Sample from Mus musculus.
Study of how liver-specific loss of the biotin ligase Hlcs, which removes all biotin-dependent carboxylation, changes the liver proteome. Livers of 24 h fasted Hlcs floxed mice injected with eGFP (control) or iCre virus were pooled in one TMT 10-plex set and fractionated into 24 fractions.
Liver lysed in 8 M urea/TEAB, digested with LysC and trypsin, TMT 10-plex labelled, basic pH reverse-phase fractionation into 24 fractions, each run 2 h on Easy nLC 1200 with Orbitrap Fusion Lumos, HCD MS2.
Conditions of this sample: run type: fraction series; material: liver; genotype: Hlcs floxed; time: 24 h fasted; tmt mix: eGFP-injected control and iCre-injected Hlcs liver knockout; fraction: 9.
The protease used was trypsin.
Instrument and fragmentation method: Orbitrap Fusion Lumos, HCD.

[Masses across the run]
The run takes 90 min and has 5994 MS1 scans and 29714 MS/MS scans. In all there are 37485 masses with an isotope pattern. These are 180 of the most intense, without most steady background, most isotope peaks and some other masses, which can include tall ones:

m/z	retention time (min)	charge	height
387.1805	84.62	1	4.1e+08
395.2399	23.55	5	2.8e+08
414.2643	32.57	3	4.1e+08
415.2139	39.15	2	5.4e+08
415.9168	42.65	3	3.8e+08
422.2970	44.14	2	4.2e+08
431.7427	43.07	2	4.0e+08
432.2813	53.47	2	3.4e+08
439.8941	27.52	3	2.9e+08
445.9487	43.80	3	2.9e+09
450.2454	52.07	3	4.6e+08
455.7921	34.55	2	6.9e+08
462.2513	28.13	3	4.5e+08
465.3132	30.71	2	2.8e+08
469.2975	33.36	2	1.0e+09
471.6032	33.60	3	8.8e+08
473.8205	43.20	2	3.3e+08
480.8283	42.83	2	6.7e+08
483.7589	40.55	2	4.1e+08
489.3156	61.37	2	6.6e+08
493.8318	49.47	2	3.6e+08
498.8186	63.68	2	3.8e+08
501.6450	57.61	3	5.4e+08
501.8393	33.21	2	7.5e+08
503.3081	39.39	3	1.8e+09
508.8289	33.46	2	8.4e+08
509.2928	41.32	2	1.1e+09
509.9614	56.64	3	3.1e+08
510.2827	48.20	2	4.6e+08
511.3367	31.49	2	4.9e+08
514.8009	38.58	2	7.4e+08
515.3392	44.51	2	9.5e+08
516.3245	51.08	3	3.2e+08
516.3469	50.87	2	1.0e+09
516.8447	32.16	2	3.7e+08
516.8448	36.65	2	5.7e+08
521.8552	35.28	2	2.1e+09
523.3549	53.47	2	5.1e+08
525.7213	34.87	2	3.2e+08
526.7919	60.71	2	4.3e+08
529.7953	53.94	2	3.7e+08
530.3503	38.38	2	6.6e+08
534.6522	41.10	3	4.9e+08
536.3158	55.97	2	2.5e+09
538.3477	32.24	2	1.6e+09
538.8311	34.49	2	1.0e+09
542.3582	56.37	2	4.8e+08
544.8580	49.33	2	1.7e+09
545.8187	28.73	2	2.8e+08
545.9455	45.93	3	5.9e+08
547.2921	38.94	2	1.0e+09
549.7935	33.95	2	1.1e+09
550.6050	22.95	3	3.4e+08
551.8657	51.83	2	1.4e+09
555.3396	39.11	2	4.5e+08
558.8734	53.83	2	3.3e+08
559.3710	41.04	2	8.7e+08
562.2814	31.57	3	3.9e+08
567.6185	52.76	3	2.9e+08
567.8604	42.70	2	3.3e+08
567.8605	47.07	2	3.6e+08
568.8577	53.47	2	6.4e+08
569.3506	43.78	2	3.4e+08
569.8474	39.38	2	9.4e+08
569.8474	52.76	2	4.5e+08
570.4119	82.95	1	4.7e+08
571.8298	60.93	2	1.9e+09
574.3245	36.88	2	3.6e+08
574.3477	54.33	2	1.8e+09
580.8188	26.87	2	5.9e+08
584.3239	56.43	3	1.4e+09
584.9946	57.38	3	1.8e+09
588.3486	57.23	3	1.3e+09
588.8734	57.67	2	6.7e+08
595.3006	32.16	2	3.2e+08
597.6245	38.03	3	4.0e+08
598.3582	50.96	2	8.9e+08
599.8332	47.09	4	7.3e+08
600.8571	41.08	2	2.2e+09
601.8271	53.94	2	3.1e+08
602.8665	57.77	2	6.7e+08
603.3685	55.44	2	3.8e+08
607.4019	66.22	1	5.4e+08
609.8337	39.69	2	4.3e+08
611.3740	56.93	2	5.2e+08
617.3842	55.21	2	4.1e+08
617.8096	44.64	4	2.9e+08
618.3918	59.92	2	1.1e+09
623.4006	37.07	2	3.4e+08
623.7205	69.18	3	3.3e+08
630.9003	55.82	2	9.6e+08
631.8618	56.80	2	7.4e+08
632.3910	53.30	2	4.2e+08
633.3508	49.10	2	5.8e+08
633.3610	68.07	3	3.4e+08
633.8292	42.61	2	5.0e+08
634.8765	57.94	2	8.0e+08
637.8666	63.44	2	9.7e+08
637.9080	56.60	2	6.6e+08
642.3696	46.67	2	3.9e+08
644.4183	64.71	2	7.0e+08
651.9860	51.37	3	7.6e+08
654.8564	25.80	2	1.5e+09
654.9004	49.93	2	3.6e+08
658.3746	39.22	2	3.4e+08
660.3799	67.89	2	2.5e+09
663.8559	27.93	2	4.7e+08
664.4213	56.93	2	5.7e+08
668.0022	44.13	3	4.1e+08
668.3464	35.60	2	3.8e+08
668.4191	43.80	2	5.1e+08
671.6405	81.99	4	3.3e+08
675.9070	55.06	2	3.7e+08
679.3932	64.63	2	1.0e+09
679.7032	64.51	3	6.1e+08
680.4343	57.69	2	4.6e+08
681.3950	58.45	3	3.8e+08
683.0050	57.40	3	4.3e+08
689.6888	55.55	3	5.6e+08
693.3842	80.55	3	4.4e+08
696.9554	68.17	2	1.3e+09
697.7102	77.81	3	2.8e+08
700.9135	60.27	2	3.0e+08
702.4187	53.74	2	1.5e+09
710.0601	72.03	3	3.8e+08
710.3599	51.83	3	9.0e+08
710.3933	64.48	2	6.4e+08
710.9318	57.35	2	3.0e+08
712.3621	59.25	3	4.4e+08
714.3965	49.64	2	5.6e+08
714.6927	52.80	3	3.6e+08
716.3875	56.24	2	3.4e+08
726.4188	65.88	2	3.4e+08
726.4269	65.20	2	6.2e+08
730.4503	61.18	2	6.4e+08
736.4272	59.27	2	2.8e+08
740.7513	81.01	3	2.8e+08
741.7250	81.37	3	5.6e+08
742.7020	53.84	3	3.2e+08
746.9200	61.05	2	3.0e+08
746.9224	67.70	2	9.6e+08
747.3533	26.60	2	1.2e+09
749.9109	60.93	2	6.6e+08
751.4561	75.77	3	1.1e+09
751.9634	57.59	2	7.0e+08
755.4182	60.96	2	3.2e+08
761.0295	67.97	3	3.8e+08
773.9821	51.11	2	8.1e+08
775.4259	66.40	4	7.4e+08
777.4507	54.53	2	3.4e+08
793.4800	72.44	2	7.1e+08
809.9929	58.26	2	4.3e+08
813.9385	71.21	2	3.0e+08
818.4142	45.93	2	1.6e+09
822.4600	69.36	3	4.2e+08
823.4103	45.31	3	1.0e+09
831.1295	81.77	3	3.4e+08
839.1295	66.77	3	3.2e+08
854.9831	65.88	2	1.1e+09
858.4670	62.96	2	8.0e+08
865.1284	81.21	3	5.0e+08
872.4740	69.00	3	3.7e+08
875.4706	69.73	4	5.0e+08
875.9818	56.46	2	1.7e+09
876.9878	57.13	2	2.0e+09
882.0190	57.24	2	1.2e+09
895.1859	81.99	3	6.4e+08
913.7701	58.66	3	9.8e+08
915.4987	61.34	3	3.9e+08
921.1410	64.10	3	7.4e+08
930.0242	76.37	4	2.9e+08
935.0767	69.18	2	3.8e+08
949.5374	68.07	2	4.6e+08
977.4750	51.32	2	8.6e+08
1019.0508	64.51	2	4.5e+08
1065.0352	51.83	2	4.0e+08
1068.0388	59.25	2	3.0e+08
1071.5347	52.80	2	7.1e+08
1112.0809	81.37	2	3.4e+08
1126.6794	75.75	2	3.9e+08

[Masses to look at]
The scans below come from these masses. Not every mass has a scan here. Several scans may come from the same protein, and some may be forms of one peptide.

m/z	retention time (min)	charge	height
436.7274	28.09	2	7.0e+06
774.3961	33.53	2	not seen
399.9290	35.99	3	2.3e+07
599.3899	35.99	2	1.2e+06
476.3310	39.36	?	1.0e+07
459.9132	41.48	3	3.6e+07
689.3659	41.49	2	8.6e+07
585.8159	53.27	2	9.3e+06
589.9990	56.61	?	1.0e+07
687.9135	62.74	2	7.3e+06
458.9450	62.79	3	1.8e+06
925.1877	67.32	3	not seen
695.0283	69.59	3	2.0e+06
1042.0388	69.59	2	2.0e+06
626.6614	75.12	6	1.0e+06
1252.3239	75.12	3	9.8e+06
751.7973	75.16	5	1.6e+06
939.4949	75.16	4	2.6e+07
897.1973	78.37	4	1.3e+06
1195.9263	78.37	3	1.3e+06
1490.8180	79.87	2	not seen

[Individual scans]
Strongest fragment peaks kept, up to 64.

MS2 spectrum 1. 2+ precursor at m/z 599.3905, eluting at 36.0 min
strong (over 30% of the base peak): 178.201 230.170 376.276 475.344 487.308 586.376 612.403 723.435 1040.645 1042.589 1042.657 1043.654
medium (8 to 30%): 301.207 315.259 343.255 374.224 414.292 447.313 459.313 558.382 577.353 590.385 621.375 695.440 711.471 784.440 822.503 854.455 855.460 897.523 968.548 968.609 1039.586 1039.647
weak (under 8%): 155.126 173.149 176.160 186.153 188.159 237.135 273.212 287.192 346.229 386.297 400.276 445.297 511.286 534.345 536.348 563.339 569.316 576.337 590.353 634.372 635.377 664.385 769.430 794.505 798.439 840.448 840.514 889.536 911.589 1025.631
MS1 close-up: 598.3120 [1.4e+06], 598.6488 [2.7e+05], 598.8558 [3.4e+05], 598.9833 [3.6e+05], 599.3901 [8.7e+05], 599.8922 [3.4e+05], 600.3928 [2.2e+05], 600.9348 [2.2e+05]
Labelled peaks: 230.170 (tag ion) | 287.192 (b1) | 346.229 (a2) | 374.224 (b2) | 376.276 (y1) | 459.313 (a3) | 475.344 (y2) | 487.308 (b3) | 558.382 (a4) | 586.376 (b4) | 590.385 (prec-H2O(2+)) | 612.403 (y3) | 695.440 (a5) | 711.471 (y4) | 723.435 (b5) | 794.505 (a6) | 822.503 (b6) | 911.589 (y6)
Possible sequences:
1) (+229.16)-GSLVHVK(+229.16) (99%)

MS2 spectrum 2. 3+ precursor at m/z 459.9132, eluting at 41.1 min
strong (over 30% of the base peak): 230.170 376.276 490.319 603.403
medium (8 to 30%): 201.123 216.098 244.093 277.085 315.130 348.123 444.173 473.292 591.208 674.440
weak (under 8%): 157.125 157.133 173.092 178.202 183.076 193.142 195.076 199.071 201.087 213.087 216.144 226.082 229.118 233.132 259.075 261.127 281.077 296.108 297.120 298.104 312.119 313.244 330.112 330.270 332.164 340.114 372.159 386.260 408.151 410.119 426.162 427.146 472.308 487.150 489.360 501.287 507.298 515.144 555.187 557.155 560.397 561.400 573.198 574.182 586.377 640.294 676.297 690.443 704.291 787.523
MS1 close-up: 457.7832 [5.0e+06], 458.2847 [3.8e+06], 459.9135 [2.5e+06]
Labelled peaks: 173.092 (EA-CO internal) | 183.076 (EA-H2O internal) | 201.087 (EA internal) | 216.098 (a2) | 226.082 (b2-H2O) | 230.170 (tag ion) | 233.132 (M(+15.99)L-CO internal) | 244.093 (b2) | 259.075 (EM(+15.99)-H2O internal) | 261.127 (M(+15.99)L internal) | 277.085 (EM(+15.99) internal) | 297.120 (b3-H2O) | 298.104 (b3-NH3) | 315.130 (b3) | 330.112 (AEM(+15.99)-H2O internal) | 332.164 (M(+15.99)LA internal) | 348.123 (AEM(+15.99) internal) | 376.276 (y1) | 426.162 (b4-H2O) | 427.146 (b4-NH3) | 444.173 (b4) | 472.308 (y2-H2O) | 473.292 (y2-NH3) | 490.319 (y2) | 573.198 (b5-H2O) | 574.182 (b5-NH3) | 586.377 (y3-NH3) | 591.208 (b5) | 603.403 (y3) | 640.294 (b6-CH4SO) | 674.440 (y4) | 676.297 (a6) | 704.291 (b6) | 787.523 (y5)
Possible sequences:
1) NEAEM(+15.99)LAINK(+229.16) (99%)

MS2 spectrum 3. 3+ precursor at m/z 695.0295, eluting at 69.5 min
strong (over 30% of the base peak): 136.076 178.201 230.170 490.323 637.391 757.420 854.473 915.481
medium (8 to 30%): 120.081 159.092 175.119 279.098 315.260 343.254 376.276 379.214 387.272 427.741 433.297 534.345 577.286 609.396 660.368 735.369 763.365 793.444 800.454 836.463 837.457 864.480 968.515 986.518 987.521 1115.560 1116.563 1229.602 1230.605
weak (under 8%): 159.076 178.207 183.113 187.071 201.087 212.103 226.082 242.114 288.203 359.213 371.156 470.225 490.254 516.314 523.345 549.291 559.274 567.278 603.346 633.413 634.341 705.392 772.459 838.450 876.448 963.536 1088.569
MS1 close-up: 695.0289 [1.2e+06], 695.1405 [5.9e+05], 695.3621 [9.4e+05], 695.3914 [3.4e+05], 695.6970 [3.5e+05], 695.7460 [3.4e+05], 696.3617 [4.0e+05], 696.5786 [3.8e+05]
Labelled peaks: 120.081 (imm(F)) | 136.076 (imm(Y)) | 159.076 (DA-CO internal) | 175.119 (y1) | 187.071 (DA internal) | 201.087 (AE internal) | 212.103 (NP internal) | 230.170 (tag ion) | 242.114 (PGS internal) | 279.098 (YD internal) | 288.203 (y2) | 315.260 (a1) | 343.254 (b1) | 371.156 (PGSE internal) | 379.214 (y7(2+)) | 387.272 (y3) | 427.741 (y8(2+)) | 470.225 (PGSEV internal) | 490.323 (b2) | 516.314 (y4) | 567.278 (PPGSEV internal) | 603.346 (y5) | 609.396 (a3) | 637.391 (b3) | 660.368 (y6) | 757.420 (y7) | 772.459 (a4) | 800.454 (b4) | 836.463 (y8-H2O) | 854.473 (y8) | 915.481 (b5) | 968.515 (y9) | 986.518 (b6) | 987.521 (b6 isotope) | 1115.560 (b7) | 1116.563 (b7 isotope) | 1229.602 (b8) | 1230.605 (b8 isotope)
Possible sequences:
1) (+229.16)-IFFYDAENPPGSEVLR (99%)

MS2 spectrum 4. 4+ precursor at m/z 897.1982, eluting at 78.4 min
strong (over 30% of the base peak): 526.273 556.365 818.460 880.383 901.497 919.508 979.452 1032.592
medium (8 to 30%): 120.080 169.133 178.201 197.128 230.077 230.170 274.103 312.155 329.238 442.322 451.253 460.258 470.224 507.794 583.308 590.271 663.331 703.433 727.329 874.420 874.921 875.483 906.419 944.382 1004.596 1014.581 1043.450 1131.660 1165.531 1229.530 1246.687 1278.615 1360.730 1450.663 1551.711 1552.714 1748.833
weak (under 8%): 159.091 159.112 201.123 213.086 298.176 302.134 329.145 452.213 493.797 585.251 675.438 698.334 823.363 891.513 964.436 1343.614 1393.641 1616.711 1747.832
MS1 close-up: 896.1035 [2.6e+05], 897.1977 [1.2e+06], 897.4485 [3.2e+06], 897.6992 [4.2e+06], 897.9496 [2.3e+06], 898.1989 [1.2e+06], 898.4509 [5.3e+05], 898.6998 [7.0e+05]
Labelled peaks: 120.080 (imm(F)) | 159.091 (imm(W)) | 169.133 (PV-CO internal) | 197.128 (PV internal) | 201.123 (IS internal) | 213.086 (DP internal) | 230.077 (DN internal) | 230.170 (tag ion) | 274.103 (TGD internal) | 298.176 (PVT internal) | 302.134 (SVD internal) | 312.155 (VDP internal) | 329.145 (VDN internal) | 329.238 (b1) | 442.322 (b2) | 470.224 (PVTGD internal) | 526.273 (y5-CH4SO) | 556.365 (b3) | 583.308 (PVTGDL internal) | 590.271 (y5) | 663.331 (y6-CH4SO) | 675.438 (a4) | 703.433 (b4) | 727.329 (y6) | 818.460 (b5) | 823.363 (y7-CH4SO) | 874.420 (y16-CH4SO(2+)) | 874.921 (y16-CH4SO(2+) isotope) | 880.383 (y8-CH4SO) | 891.513 (a6) | 901.497 (b6-H2O) | 906.419 (y16(2+)) | 919.508 (b6) | 944.382 (y8) | 979.452 (y9-CH4SO) | 1004.596 (a7) | 1014.581 (b7-H2O) | 1032.592 (b7) | 1043.450 (y9) | 1131.660 (b8) | 1165.531 (y10-CH4SO) | 1229.530 (y10) | 1246.687 (b9) | 1278.615 (y11-CH4SO) | 1360.730 (b10) | 1393.641 (y12-CH4SO) | 1450.663 (y13-CH4SO) | 1551.711 (y14-CH4SO) | 1552.714 (y14-CH4SO isotope) | 1747.832 (y16-CH4SO) | 1748.833 (y16-CH4SO isotope)
Possible sequences:
1) (+229.16)-VLNFDTLVDNISVDPVTGDLWVGC(+57.02)HPNGM(+15.99)R (99%)

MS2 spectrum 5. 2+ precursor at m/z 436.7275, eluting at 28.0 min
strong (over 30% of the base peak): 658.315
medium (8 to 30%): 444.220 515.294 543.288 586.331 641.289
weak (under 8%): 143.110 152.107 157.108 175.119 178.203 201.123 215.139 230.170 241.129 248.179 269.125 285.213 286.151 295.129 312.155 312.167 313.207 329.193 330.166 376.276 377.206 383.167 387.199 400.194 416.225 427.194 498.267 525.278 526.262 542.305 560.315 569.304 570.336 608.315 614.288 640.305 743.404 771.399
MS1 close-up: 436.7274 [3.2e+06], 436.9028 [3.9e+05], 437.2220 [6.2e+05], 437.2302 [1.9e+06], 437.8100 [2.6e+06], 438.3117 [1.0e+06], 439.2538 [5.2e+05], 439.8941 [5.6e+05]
Labelled peaks: 157.108 (y1-H2O) | 175.119 (y1) | 201.123 (a2) | 743.404 (y7)
Possible sequences:
1) (+42.01)-SVPDSIGR (90%)

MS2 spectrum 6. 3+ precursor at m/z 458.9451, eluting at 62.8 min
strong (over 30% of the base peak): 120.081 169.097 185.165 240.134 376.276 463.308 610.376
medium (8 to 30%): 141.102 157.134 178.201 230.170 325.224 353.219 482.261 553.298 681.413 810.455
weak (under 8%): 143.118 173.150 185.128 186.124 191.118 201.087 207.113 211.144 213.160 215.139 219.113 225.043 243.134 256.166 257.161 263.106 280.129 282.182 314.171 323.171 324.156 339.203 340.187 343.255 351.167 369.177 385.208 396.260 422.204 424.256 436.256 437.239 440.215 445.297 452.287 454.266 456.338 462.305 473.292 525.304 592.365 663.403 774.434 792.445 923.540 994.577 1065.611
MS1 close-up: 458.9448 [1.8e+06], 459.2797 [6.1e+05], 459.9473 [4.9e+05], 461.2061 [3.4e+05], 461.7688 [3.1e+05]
Labelled peaks: 120.081 (imm(F)) | 141.102 (PA-CO internal) | 157.134 (AL-CO internal) | 169.097 (PA internal) | 185.128 (AL internal) | 185.165 (a2) | 191.118 (AF-CO internal) | 201.087 (EA internal) | 211.144 (IP internal) | 213.160 (b2) | 215.139 (LE-CO internal) | 219.113 (AF internal) | 230.170 (tag ion) | 240.134 (PAA internal) | 243.134 (LE internal) | 256.166 (AAL internal) | 282.182 (IPA internal) | 314.171 (ALE internal) | 353.219 (IPAA internal) | 376.276 (y1) | 385.208 (AALE internal) | 445.297 (y2-H2O) | 452.287 (b5) | 463.308 (y2) | 482.261 (PAALE internal) | 553.298 (PAALEA internal) | 592.365 (y3-H2O) | 610.376 (y3) | 663.403 (y4-H2O) | 681.413 (y4) | 792.445 (y5-H2O) | 810.455 (y5) | 923.540 (y6) | 994.577 (y7) | 1065.611 (y8)
Possible sequences:
1) VIPAALEAFSK(+229.16) (99%)

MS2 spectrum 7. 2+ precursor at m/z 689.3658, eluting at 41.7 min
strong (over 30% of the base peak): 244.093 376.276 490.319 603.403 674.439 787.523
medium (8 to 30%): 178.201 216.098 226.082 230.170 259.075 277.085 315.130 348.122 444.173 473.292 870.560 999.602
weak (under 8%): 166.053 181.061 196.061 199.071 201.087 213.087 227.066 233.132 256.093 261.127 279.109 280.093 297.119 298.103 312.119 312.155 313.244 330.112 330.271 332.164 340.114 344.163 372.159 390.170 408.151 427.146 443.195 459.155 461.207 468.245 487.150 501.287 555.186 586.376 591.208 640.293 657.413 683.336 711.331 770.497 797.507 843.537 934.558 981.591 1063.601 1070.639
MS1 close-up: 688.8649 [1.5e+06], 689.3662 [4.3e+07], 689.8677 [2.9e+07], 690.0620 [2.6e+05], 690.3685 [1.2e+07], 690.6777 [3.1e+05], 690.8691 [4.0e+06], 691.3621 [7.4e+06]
Same neutral mass as scan 2, in a different charge state. Shared peaks include scan 2's b3, b4, b5, y1, y2, y3, y4 and y5.
Labelled peaks: 201.087 (EA internal) | 216.098 (a2) | 226.082 (b2-H2O) | 227.066 (b2-NH3) | 230.170 (tag ion) | 233.132 (M(+15.99)L-CO internal) | 244.093 (b2) | 259.075 (EM(+15.99)-H2O internal) | 261.127 (M(+15.99)L internal) | 277.085 (EM(+15.99) internal) | 297.119 (b3-H2O) | 298.103 (b3-NH3) | 315.130 (b3) | 330.112 (AEM(+15.99)-H2O internal) | 332.164 (M(+15.99)LA internal) | 348.122 (AEM(+15.99) internal) | 372.159 (EM(+15.99)L-H2O internal) | 376.276 (y1) | 390.170 (EM(+15.99)L internal) | 427.146 (b4-NH3) | 444.173 (b4) | 461.207 (AEM(+15.99)L internal) | 473.292 (y2-NH3) | 490.319 (y2) | 586.376 (y3-NH3) | 591.208 (b5) | 603.403 (y3) | 640.293 (b6-CH4SO) | 657.413 (y4-NH3) | 674.439 (y4) | 711.331 (b7-CH4SO) | 770.497 (y5-NH3) | 787.523 (y5) | 870.560 (y6-CH4SO) | 934.558 (y6) | 999.602 (y7-CH4SO) | 1063.601 (y7) | 1070.639 (y8-CH4SO)
Possible sequences:
1) NEAEM(+15.99)LAINK(+229.16) (99%)

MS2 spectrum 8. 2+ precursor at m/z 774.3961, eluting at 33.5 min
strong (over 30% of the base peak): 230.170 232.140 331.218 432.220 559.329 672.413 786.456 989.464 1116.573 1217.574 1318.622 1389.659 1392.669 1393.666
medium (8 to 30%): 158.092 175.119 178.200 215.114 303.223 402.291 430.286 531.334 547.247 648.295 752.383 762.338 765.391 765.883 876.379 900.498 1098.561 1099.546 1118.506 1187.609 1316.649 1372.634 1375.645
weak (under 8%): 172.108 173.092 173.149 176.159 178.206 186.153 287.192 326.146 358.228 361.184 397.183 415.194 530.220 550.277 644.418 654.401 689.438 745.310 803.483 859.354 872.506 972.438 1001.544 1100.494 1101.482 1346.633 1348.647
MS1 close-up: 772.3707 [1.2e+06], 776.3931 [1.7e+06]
Labelled peaks: 158.092 (y1-NH3) | 175.119 (y1) | 215.114 (y2-NH3) | 230.170 (tag ion) | 232.140 (y2) | 303.223 (a1) | 331.218 (b1) | 361.184 (y3) | 402.291 (a2) | 415.194 (y4-NH3) | 430.286 (b2) | 432.220 (y4) | 530.220 (y5-NH3) | 531.334 (a3) | 547.247 (y5) | 559.329 (b3) | 644.418 (a4) | 648.295 (y6) | 654.401 (b4-H2O) | 672.413 (b4) | 745.310 (y7-NH3) | 762.338 (y7) | 765.391 (prec-H2O(2+)) | 765.883 (prec-NH3(2+)) | 786.456 (b5) | 859.354 (y8-NH3) | 872.506 (a6) | 876.379 (y8) | 900.498 (b6) | 972.438 (y9-NH3) | 989.464 (y9) | 1001.544 (b7) | 1098.561 (b8-H2O) | 1099.546 (b8-NH3) | 1100.494 (y10-H2O) | 1101.482 (y10-NH3) | 1116.573 (b8) | 1118.506 (y10) | 1187.609 (b9) | 1217.574 (y11) | 1316.649 (b10)
Possible sequences:
1) (+229.16)-TVEINNTDAEGR (99%)

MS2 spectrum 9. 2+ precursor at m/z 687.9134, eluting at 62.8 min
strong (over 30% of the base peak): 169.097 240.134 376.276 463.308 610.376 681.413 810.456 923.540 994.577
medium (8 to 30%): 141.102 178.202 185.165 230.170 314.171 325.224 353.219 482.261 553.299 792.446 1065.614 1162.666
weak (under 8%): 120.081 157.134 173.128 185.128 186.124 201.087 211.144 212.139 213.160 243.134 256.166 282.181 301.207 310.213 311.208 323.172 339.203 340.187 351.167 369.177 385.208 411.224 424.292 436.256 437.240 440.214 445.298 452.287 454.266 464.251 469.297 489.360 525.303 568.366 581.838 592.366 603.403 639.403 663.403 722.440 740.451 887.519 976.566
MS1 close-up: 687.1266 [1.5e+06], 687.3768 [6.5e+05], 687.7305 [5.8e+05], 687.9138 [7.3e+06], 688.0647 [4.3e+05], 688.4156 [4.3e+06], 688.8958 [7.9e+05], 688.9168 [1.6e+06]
Same neutral mass as scan 6, at another charge and at about the same time. Recurring here: that scan's y1, y2, y3, y4, y5, y6, y7 and y8.
Labelled peaks: 120.081 (imm(F)) | 141.102 (PA-CO internal) | 157.134 (AL-CO internal) | 169.097 (PA internal) | 185.128 (AL internal) | 185.165 (a2) | 201.087 (EA internal) | 211.144 (IP internal) | 213.160 (b2) | 230.170 (tag ion) | 240.134 (PAA internal) | 243.134 (LE internal) | 256.166 (AAL internal) | 282.181 (IPA internal) | 310.213 (b3) | 314.171 (ALE internal) | 353.219 (IPAA internal) | 376.276 (y1) | 385.208 (AALE internal) | 424.292 (a5) | 445.298 (y2-H2O) | 452.287 (b5) | 463.308 (y2) | 482.261 (PAALE internal) | 553.299 (PAALEA internal) | 581.838 (y9(2+)) | 592.366 (y3-H2O) | 610.376 (y3) | 663.403 (y4-H2O) | 681.413 (y4) | 792.446 (y5-H2O) | 810.456 (y5) | 923.540 (y6) | 976.566 (y7-H2O) | 994.577 (y7) | 1065.614 (y8) | 1162.666 (y9)
Possible sequences:
1) VIPAALEAFSK(+229.16) (99%)

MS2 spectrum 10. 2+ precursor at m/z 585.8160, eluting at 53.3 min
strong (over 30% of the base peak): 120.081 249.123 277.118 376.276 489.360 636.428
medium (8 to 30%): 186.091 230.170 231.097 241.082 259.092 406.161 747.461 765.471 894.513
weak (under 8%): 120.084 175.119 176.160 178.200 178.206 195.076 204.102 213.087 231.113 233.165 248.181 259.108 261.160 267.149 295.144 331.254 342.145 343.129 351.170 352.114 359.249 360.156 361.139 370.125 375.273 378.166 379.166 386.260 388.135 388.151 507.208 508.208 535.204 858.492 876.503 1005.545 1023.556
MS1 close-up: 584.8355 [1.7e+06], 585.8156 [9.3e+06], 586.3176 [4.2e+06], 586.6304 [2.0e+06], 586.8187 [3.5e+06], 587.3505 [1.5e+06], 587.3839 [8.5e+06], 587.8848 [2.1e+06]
Labelled peaks: 120.081 (imm(F)) | 230.170 (tag ion) | 231.097 (EE-CO internal) | 233.165 (FI-CO internal) | 241.082 (EE-H2O internal) | 249.123 (a2) | 259.092 (EE internal) | 259.108 (b2-H2O) | 261.160 (FI internal) | 277.118 (b2) | 359.249 (y1-NH3) | 370.125 (EEE-H2O internal) | 376.276 (y1) | 378.166 (a3) | 388.135 (EEE internal) | 388.151 (b3-H2O) | 406.161 (b3) | 489.360 (y2) | 507.208 (a4) | 535.204 (b4) | 636.428 (y3) | 747.461 (y4-H2O) | 765.471 (y4) | 876.503 (y5-H2O) | 894.513 (y5) | 1005.545 (y6-H2O) | 1023.556 (y6)
Possible sequences:
1) FEEEFIK(+229.16) (99%)

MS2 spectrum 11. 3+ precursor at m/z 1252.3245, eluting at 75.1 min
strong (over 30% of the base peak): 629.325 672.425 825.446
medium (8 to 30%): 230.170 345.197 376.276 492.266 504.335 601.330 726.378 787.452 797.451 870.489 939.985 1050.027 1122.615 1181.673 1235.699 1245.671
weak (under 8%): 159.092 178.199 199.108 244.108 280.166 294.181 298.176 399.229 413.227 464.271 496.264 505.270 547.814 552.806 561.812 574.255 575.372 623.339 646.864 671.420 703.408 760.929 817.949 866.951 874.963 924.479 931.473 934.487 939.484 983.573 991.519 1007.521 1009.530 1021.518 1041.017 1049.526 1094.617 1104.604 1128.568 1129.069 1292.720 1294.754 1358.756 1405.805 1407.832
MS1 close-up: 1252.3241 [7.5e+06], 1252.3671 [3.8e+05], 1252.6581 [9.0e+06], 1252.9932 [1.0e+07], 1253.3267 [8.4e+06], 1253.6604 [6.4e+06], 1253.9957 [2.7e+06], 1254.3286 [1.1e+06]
Labelled peaks: 159.092 (imm(W)) | 199.108 (PT internal) | 230.170 (tag ion) | 244.108 (GW internal) | 280.166 (PSI-H2O internal) | 294.181 (PVP internal) | 298.176 (PSI internal) | 345.197 (b1) | 376.276 (y1) | 413.227 (b5(2+)) | 464.271 (a2) | 492.266 (b2) | 496.264 (b7-H2O(2+)) | 504.335 (y2) | 505.270 (b7(2+)) | 552.806 (b8-H2O(2+)) | 561.812 (b8(2+)) | 574.255 (PTIM(+15.99)D internal) | 575.372 (y3) | 601.330 (a3) | 623.339 (y9(2+)) | 629.325 (b3) | 646.864 (b10(2+)) | 672.425 (y4) | 703.408 (b11(2+)) | 726.378 (b4) | 787.452 (y5) | 797.451 (a5) | 825.446 (b5) | 870.489 (y6-CH4SO) | 874.963 (b14(2+)) | 934.487 (y6) | 939.484 (b15(2+)) | 939.985 (b15(2+) isotope) | 983.573 (y7-CH4SO) | 991.519 (b7-H2O) | 1009.530 (b7) | 1041.017 (b17-NH3(2+)) | 1049.526 (b17(2+)) | 1050.027 (b17(2+) isotope) | 1094.617 (a8) | 1104.604 (b8-H2O) | 1122.615 (b8) | 1181.673 (y9-CH4SO) | 1235.699 (b9) | 1245.671 (y9) | 1292.720 (b10) | 1294.754 (y10-CH4SO) | 1358.756 (y10) | 1405.805 (b11)
Possible sequences:
1) (+229.16)-DFHPVPSIIGINNDEYGWILPTIM(+15.99)DPAQK(+229.16) (99%)

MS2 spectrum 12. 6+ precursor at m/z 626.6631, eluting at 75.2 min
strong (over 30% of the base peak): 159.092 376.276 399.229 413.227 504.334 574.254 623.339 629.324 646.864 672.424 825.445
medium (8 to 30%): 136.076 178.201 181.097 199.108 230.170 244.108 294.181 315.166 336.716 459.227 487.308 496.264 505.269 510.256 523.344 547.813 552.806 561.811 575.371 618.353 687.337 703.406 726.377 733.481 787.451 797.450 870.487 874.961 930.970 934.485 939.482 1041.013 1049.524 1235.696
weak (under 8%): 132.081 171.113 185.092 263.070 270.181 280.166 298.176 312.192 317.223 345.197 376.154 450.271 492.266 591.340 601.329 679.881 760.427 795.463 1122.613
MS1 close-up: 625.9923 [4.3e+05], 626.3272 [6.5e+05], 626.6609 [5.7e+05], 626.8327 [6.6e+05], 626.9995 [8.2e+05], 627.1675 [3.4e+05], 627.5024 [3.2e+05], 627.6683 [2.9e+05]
Same neutral mass as scan 11, at another charge and at about the same time. Recurring here: scan 11's b17(2+), y1, y2, y3, y4, y5, y6 and y9(2+).
Labelled peaks: 136.076 (imm(Y)) | 159.092 (imm(W)) | 171.113 (IG internal) | 181.097 (PT-H2O internal) | 185.092 (PS internal) | 199.108 (PT internal) | 230.170 (tag ion) | 244.108 (GW internal) | 263.070 (M(+15.99)D internal) | 280.166 (PSI-H2O internal) | 294.181 (PVP internal) | 298.176 (PSI internal) | 312.192 (LPT internal) | 315.166 (b3(2+)) | 336.716 (y4(2+)) | 345.197 (b1) | 376.154 (IM(+15.99)D internal) | 376.276 (y1) | 413.227 (b5(2+)) | 459.227 (PTIM(+15.99) internal) | 487.308 (y2-NH3) | 492.266 (b2) | 496.264 (b7-H2O(2+)) | 504.334 (y2) | 505.269 (b7(2+)) | 552.806 (b8-H2O(2+)) | 561.811 (b8(2+)) | 574.254 (PTIM(+15.99)D internal) | 575.371 (y3) | 591.340 (y9-CH4SO(2+)) | 601.329 (a3) | 618.353 (b9(2+)) | 623.339 (y9(2+)) | 629.324 (b3) | 646.864 (b10(2+)) | 672.424 (y4) | 679.881 (y10(2+)) | 703.406 (b11(2+)) | 726.377 (b4) | 760.427 (b12(2+)) | 787.451 (y5) | 797.450 (a5) | 825.445 (b5) | 870.487 (y6-CH4SO) | 874.961 (b14(2+)) | 930.970 (b15-NH3(2+)) | 934.485 (y6) | 939.482 (b15(2+)) | 1041.013 (b17-NH3(2+)) | 1049.524 (b17(2+)) | 1122.613 (b8) | 1235.696 (b9)
Possible sequences:
1) (+229.16)-DFHPVPSIIGINNDEYGWILPTIM(+15.99)DPAQK(+229.16) (99%)

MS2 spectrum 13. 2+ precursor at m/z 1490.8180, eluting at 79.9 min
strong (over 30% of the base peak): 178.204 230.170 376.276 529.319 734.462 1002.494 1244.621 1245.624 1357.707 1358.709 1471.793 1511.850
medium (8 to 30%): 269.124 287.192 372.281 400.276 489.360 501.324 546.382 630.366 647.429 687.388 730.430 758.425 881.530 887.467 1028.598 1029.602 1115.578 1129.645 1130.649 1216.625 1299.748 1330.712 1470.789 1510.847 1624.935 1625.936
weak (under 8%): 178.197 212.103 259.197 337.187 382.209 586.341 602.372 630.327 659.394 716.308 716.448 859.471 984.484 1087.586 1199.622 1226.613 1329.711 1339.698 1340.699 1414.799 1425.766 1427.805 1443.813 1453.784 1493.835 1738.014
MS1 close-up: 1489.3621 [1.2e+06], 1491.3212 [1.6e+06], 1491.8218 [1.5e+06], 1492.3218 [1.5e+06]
Labelled peaks: 212.103 (PN internal) | 230.170 (tag ion) | 259.197 (a1) | 269.124 (PNG internal) | 287.192 (b1) | 372.281 (a2) | 376.276 (y1) | 382.209 (LPNG internal) | 400.276 (b2) | 489.360 (y2) | 501.324 (a3) | 529.319 (b3) | 546.382 (y3) | 602.372 (a4) | 630.327 (PNGLTF internal) | 630.366 (b4) | 647.429 (y4) | 659.394 (a5) | 687.388 (b5) | 716.448 (y5-H2O) | 730.430 (a6) | 734.462 (y5) | 758.425 (b6) | 859.471 (a7) | 881.530 (y6) | 887.467 (b7) | 984.484 (b8-H2O) | 1002.494 (b8) | 1028.598 (y7) | 1029.602 (y7 isotope) | 1087.586 (a9) | 1115.578 (b9) | 1129.645 (y8) | 1216.625 (a10) | 1226.613 (b10-H2O) | 1244.621 (b10) | 1245.624 (b10 isotope) | 1299.748 (y10) | 1329.711 (a11) | 1330.712 (a11 isotope) | 1339.698 (b11-H2O) | 1340.699 (b11-H2O isotope) | 1357.707 (b11) | 1358.709 (b11 isotope) | 1470.789 (b12) | 1510.847 (y12)
Possible sequences:
1) (+229.16)-GIETGAEDLEILPNGLTFFSTGLK(+229.16) (99%)

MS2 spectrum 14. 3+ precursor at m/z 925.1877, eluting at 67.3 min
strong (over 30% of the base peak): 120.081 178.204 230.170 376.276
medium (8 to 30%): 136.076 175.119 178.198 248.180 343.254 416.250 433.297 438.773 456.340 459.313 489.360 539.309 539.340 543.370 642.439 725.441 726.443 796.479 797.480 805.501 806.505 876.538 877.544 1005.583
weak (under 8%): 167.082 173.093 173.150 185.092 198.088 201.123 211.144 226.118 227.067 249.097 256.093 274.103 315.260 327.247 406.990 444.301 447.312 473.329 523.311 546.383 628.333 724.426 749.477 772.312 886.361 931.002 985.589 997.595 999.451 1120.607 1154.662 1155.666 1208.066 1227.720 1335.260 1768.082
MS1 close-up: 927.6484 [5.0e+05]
Labelled peaks: 136.076 (imm(Y)) | 230.170 (tag ion) | 256.093 (N(+0.98)GT-H2O internal) | 274.103 (N(+0.98)GT internal) | 315.260 (a1) | 343.254 (b1) | 376.276 (y1) | 444.301 (b2) | 539.340 (y2) | 543.370 (b3) | 642.439 (b4) | 725.441 (y4) | 726.443 (y4 isotope) | 796.479 (y5) | 797.480 (y5 isotope) | 805.501 (b5) | 806.505 (b5 isotope) | 876.538 (b6) | 877.544 (b6 isotope) | 1005.583 (b7) | 1120.607 (b8) | 1154.662 (y9) | 1155.666 (y9 isotope)
Possible sequences:
1) (+229.16)-ITVVYAEN(+0.98)GTVLQGTTVASVYK(+229.16) isolated at M+1 (90%)

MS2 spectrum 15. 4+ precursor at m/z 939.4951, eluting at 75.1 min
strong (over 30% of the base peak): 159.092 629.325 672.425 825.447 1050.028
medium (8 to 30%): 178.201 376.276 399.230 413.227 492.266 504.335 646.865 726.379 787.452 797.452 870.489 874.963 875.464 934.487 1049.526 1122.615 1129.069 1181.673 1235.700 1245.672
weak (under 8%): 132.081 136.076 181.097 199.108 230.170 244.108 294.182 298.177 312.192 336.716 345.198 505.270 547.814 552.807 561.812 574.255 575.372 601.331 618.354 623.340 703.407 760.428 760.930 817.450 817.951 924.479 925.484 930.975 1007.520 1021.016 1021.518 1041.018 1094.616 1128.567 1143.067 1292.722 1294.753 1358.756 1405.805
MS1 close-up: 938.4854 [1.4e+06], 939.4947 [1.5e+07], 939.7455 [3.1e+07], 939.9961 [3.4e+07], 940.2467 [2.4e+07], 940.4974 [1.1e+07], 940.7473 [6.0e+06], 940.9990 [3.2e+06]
Same neutral mass as scan 11, in a different charge state and at about the same time. Recurring here: scan 11's y2, y3, y4, y5, y6, y9, y9(2+) and y10.
Labelled peaks: 136.076 (imm(Y)) | 159.092 (imm(W)) | 181.097 (PT-H2O internal) | 199.108 (PT internal) | 230.170 (tag ion) | 244.108 (GW internal) | 294.182 (PVP internal) | 298.177 (PSI internal) | 312.192 (LPT internal) | 336.716 (y4(2+)) | 345.198 (b1) | 376.276 (y1) | 413.227 (b5(2+)) | 492.266 (b2) | 504.335 (y2) | 505.270 (b7(2+)) | 552.807 (b8-H2O(2+)) | 561.812 (b8(2+)) | 574.255 (PTIM(+15.99)D internal) | 575.372 (y3) | 601.331 (a3) | 618.354 (b9(2+)) | 623.340 (y9(2+)) | 629.325 (b3) | 646.865 (b10(2+)) | 672.425 (y4) | 703.407 (b11(2+)) | 726.379 (b4) | 760.428 (b12(2+)) | 760.930 (b12(2+) isotope) | 787.452 (y5) | 797.452 (a5) | 817.450 (b13(2+)) | 817.951 (b13(2+) isotope) | 825.447 (b5) | 870.489 (y6-CH4SO) | 874.963 (b14(2+)) | 875.464 (b14(2+) isotope) | 930.975 (b15-NH3(2+)) | 934.487 (y6) | 1021.016 (b16(2+)) | 1021.518 (b16(2+) isotope) | 1041.018 (b17-NH3(2+)) | 1049.526 (b17(2+)) | 1050.028 (b17(2+) isotope) | 1094.616 (a8) | 1122.615 (b8) | 1181.673 (y9-CH4SO) | 1235.700 (b9) | 1245.672 (y9) | 1292.722 (b10) | 1294.753 (y10-CH4SO) | 1358.756 (y10) | 1405.805 (b11)
Possible sequences:
1) (+229.16)-DFHPVPSIIGINNDEYGWILPTIM(+15.99)DPAQK(+229.16) (99%)

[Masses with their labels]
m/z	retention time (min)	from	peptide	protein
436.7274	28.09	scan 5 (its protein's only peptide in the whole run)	(+42.01)-SVPDSIGR	Mphosph8 (rests on one peptide)
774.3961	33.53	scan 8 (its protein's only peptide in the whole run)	(+229.16)-TVEINNTDAEGR	Npepl1 (rests on one peptide)
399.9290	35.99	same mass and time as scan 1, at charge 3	(+229.16)-GSLVHVK(+229.16)	Ces2e
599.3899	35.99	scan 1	(+229.16)-GSLVHVK(+229.16)	Ces2e
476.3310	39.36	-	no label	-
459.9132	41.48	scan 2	NEAEM(+15.99)LAINK(+229.16)	Ces2e
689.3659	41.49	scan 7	NEAEM(+15.99)LAINK(+229.16)	Ces2e
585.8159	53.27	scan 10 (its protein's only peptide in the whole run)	FEEEFIK(+229.16)	Snx9 (rests on one peptide)
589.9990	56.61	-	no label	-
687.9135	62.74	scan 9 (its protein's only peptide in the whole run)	VIPAALEAFSK(+229.16)	Hdhd5 (rests on one peptide)
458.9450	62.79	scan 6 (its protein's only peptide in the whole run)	VIPAALEAFSK(+229.16)	Hdhd5 (rests on one peptide)
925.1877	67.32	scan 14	(+229.16)-ITVVYAEN(+0.98)GTVLQGTTVASVYK(+229.16) isolated at M+1	Pon1
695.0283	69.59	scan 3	(+229.16)-IFFYDAENPPGSEVLR	Pon1
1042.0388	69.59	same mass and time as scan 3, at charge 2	(+229.16)-IFFYDAENPPGSEVLR	Pon1
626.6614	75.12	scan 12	(+229.16)-DFHPVPSIIGINNDEYGWILPTIM(+15.99)DPAQK(+229.16)	Ces2e
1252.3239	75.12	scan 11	(+229.16)-DFHPVPSIIGINNDEYGWILPTIM(+15.99)DPAQK(+229.16)	Ces2e
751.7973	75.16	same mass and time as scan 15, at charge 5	(+229.16)-DFHPVPSIIGINNDEYGWILPTIM(+15.99)DPAQK(+229.16)	Ces2e
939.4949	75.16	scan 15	(+229.16)-DFHPVPSIIGINNDEYGWILPTIM(+15.99)DPAQK(+229.16)	Ces2e
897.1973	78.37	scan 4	(+229.16)-VLNFDTLVDNISVDPVTGDLWVGC(+57.02)HPNGM(+15.99)R	Pon1
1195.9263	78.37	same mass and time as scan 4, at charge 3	(+229.16)-VLNFDTLVDNISVDPVTGDLWVGC(+57.02)HPNGM(+15.99)R	Pon1
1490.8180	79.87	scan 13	(+229.16)-GIETGAEDLEILPNGLTFFSTGLK(+229.16)	Pon1

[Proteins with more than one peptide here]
- Scans 1, 2, 7, 11, 12 and 15: 3 peptides of Pyrethroid hydrolase Ces2e (Ces2e, Q8BK48). These scans cover residues 43-49, 296-305 and 331-359 of its 559 residues.
- Scans 3, 4, 13 and 14: 4 peptides of Serum paraoxonase/arylesterase 1 (Pon1, P52430). These scans cover residues 47-70, 261-306 and 317-338 of its 355 residues.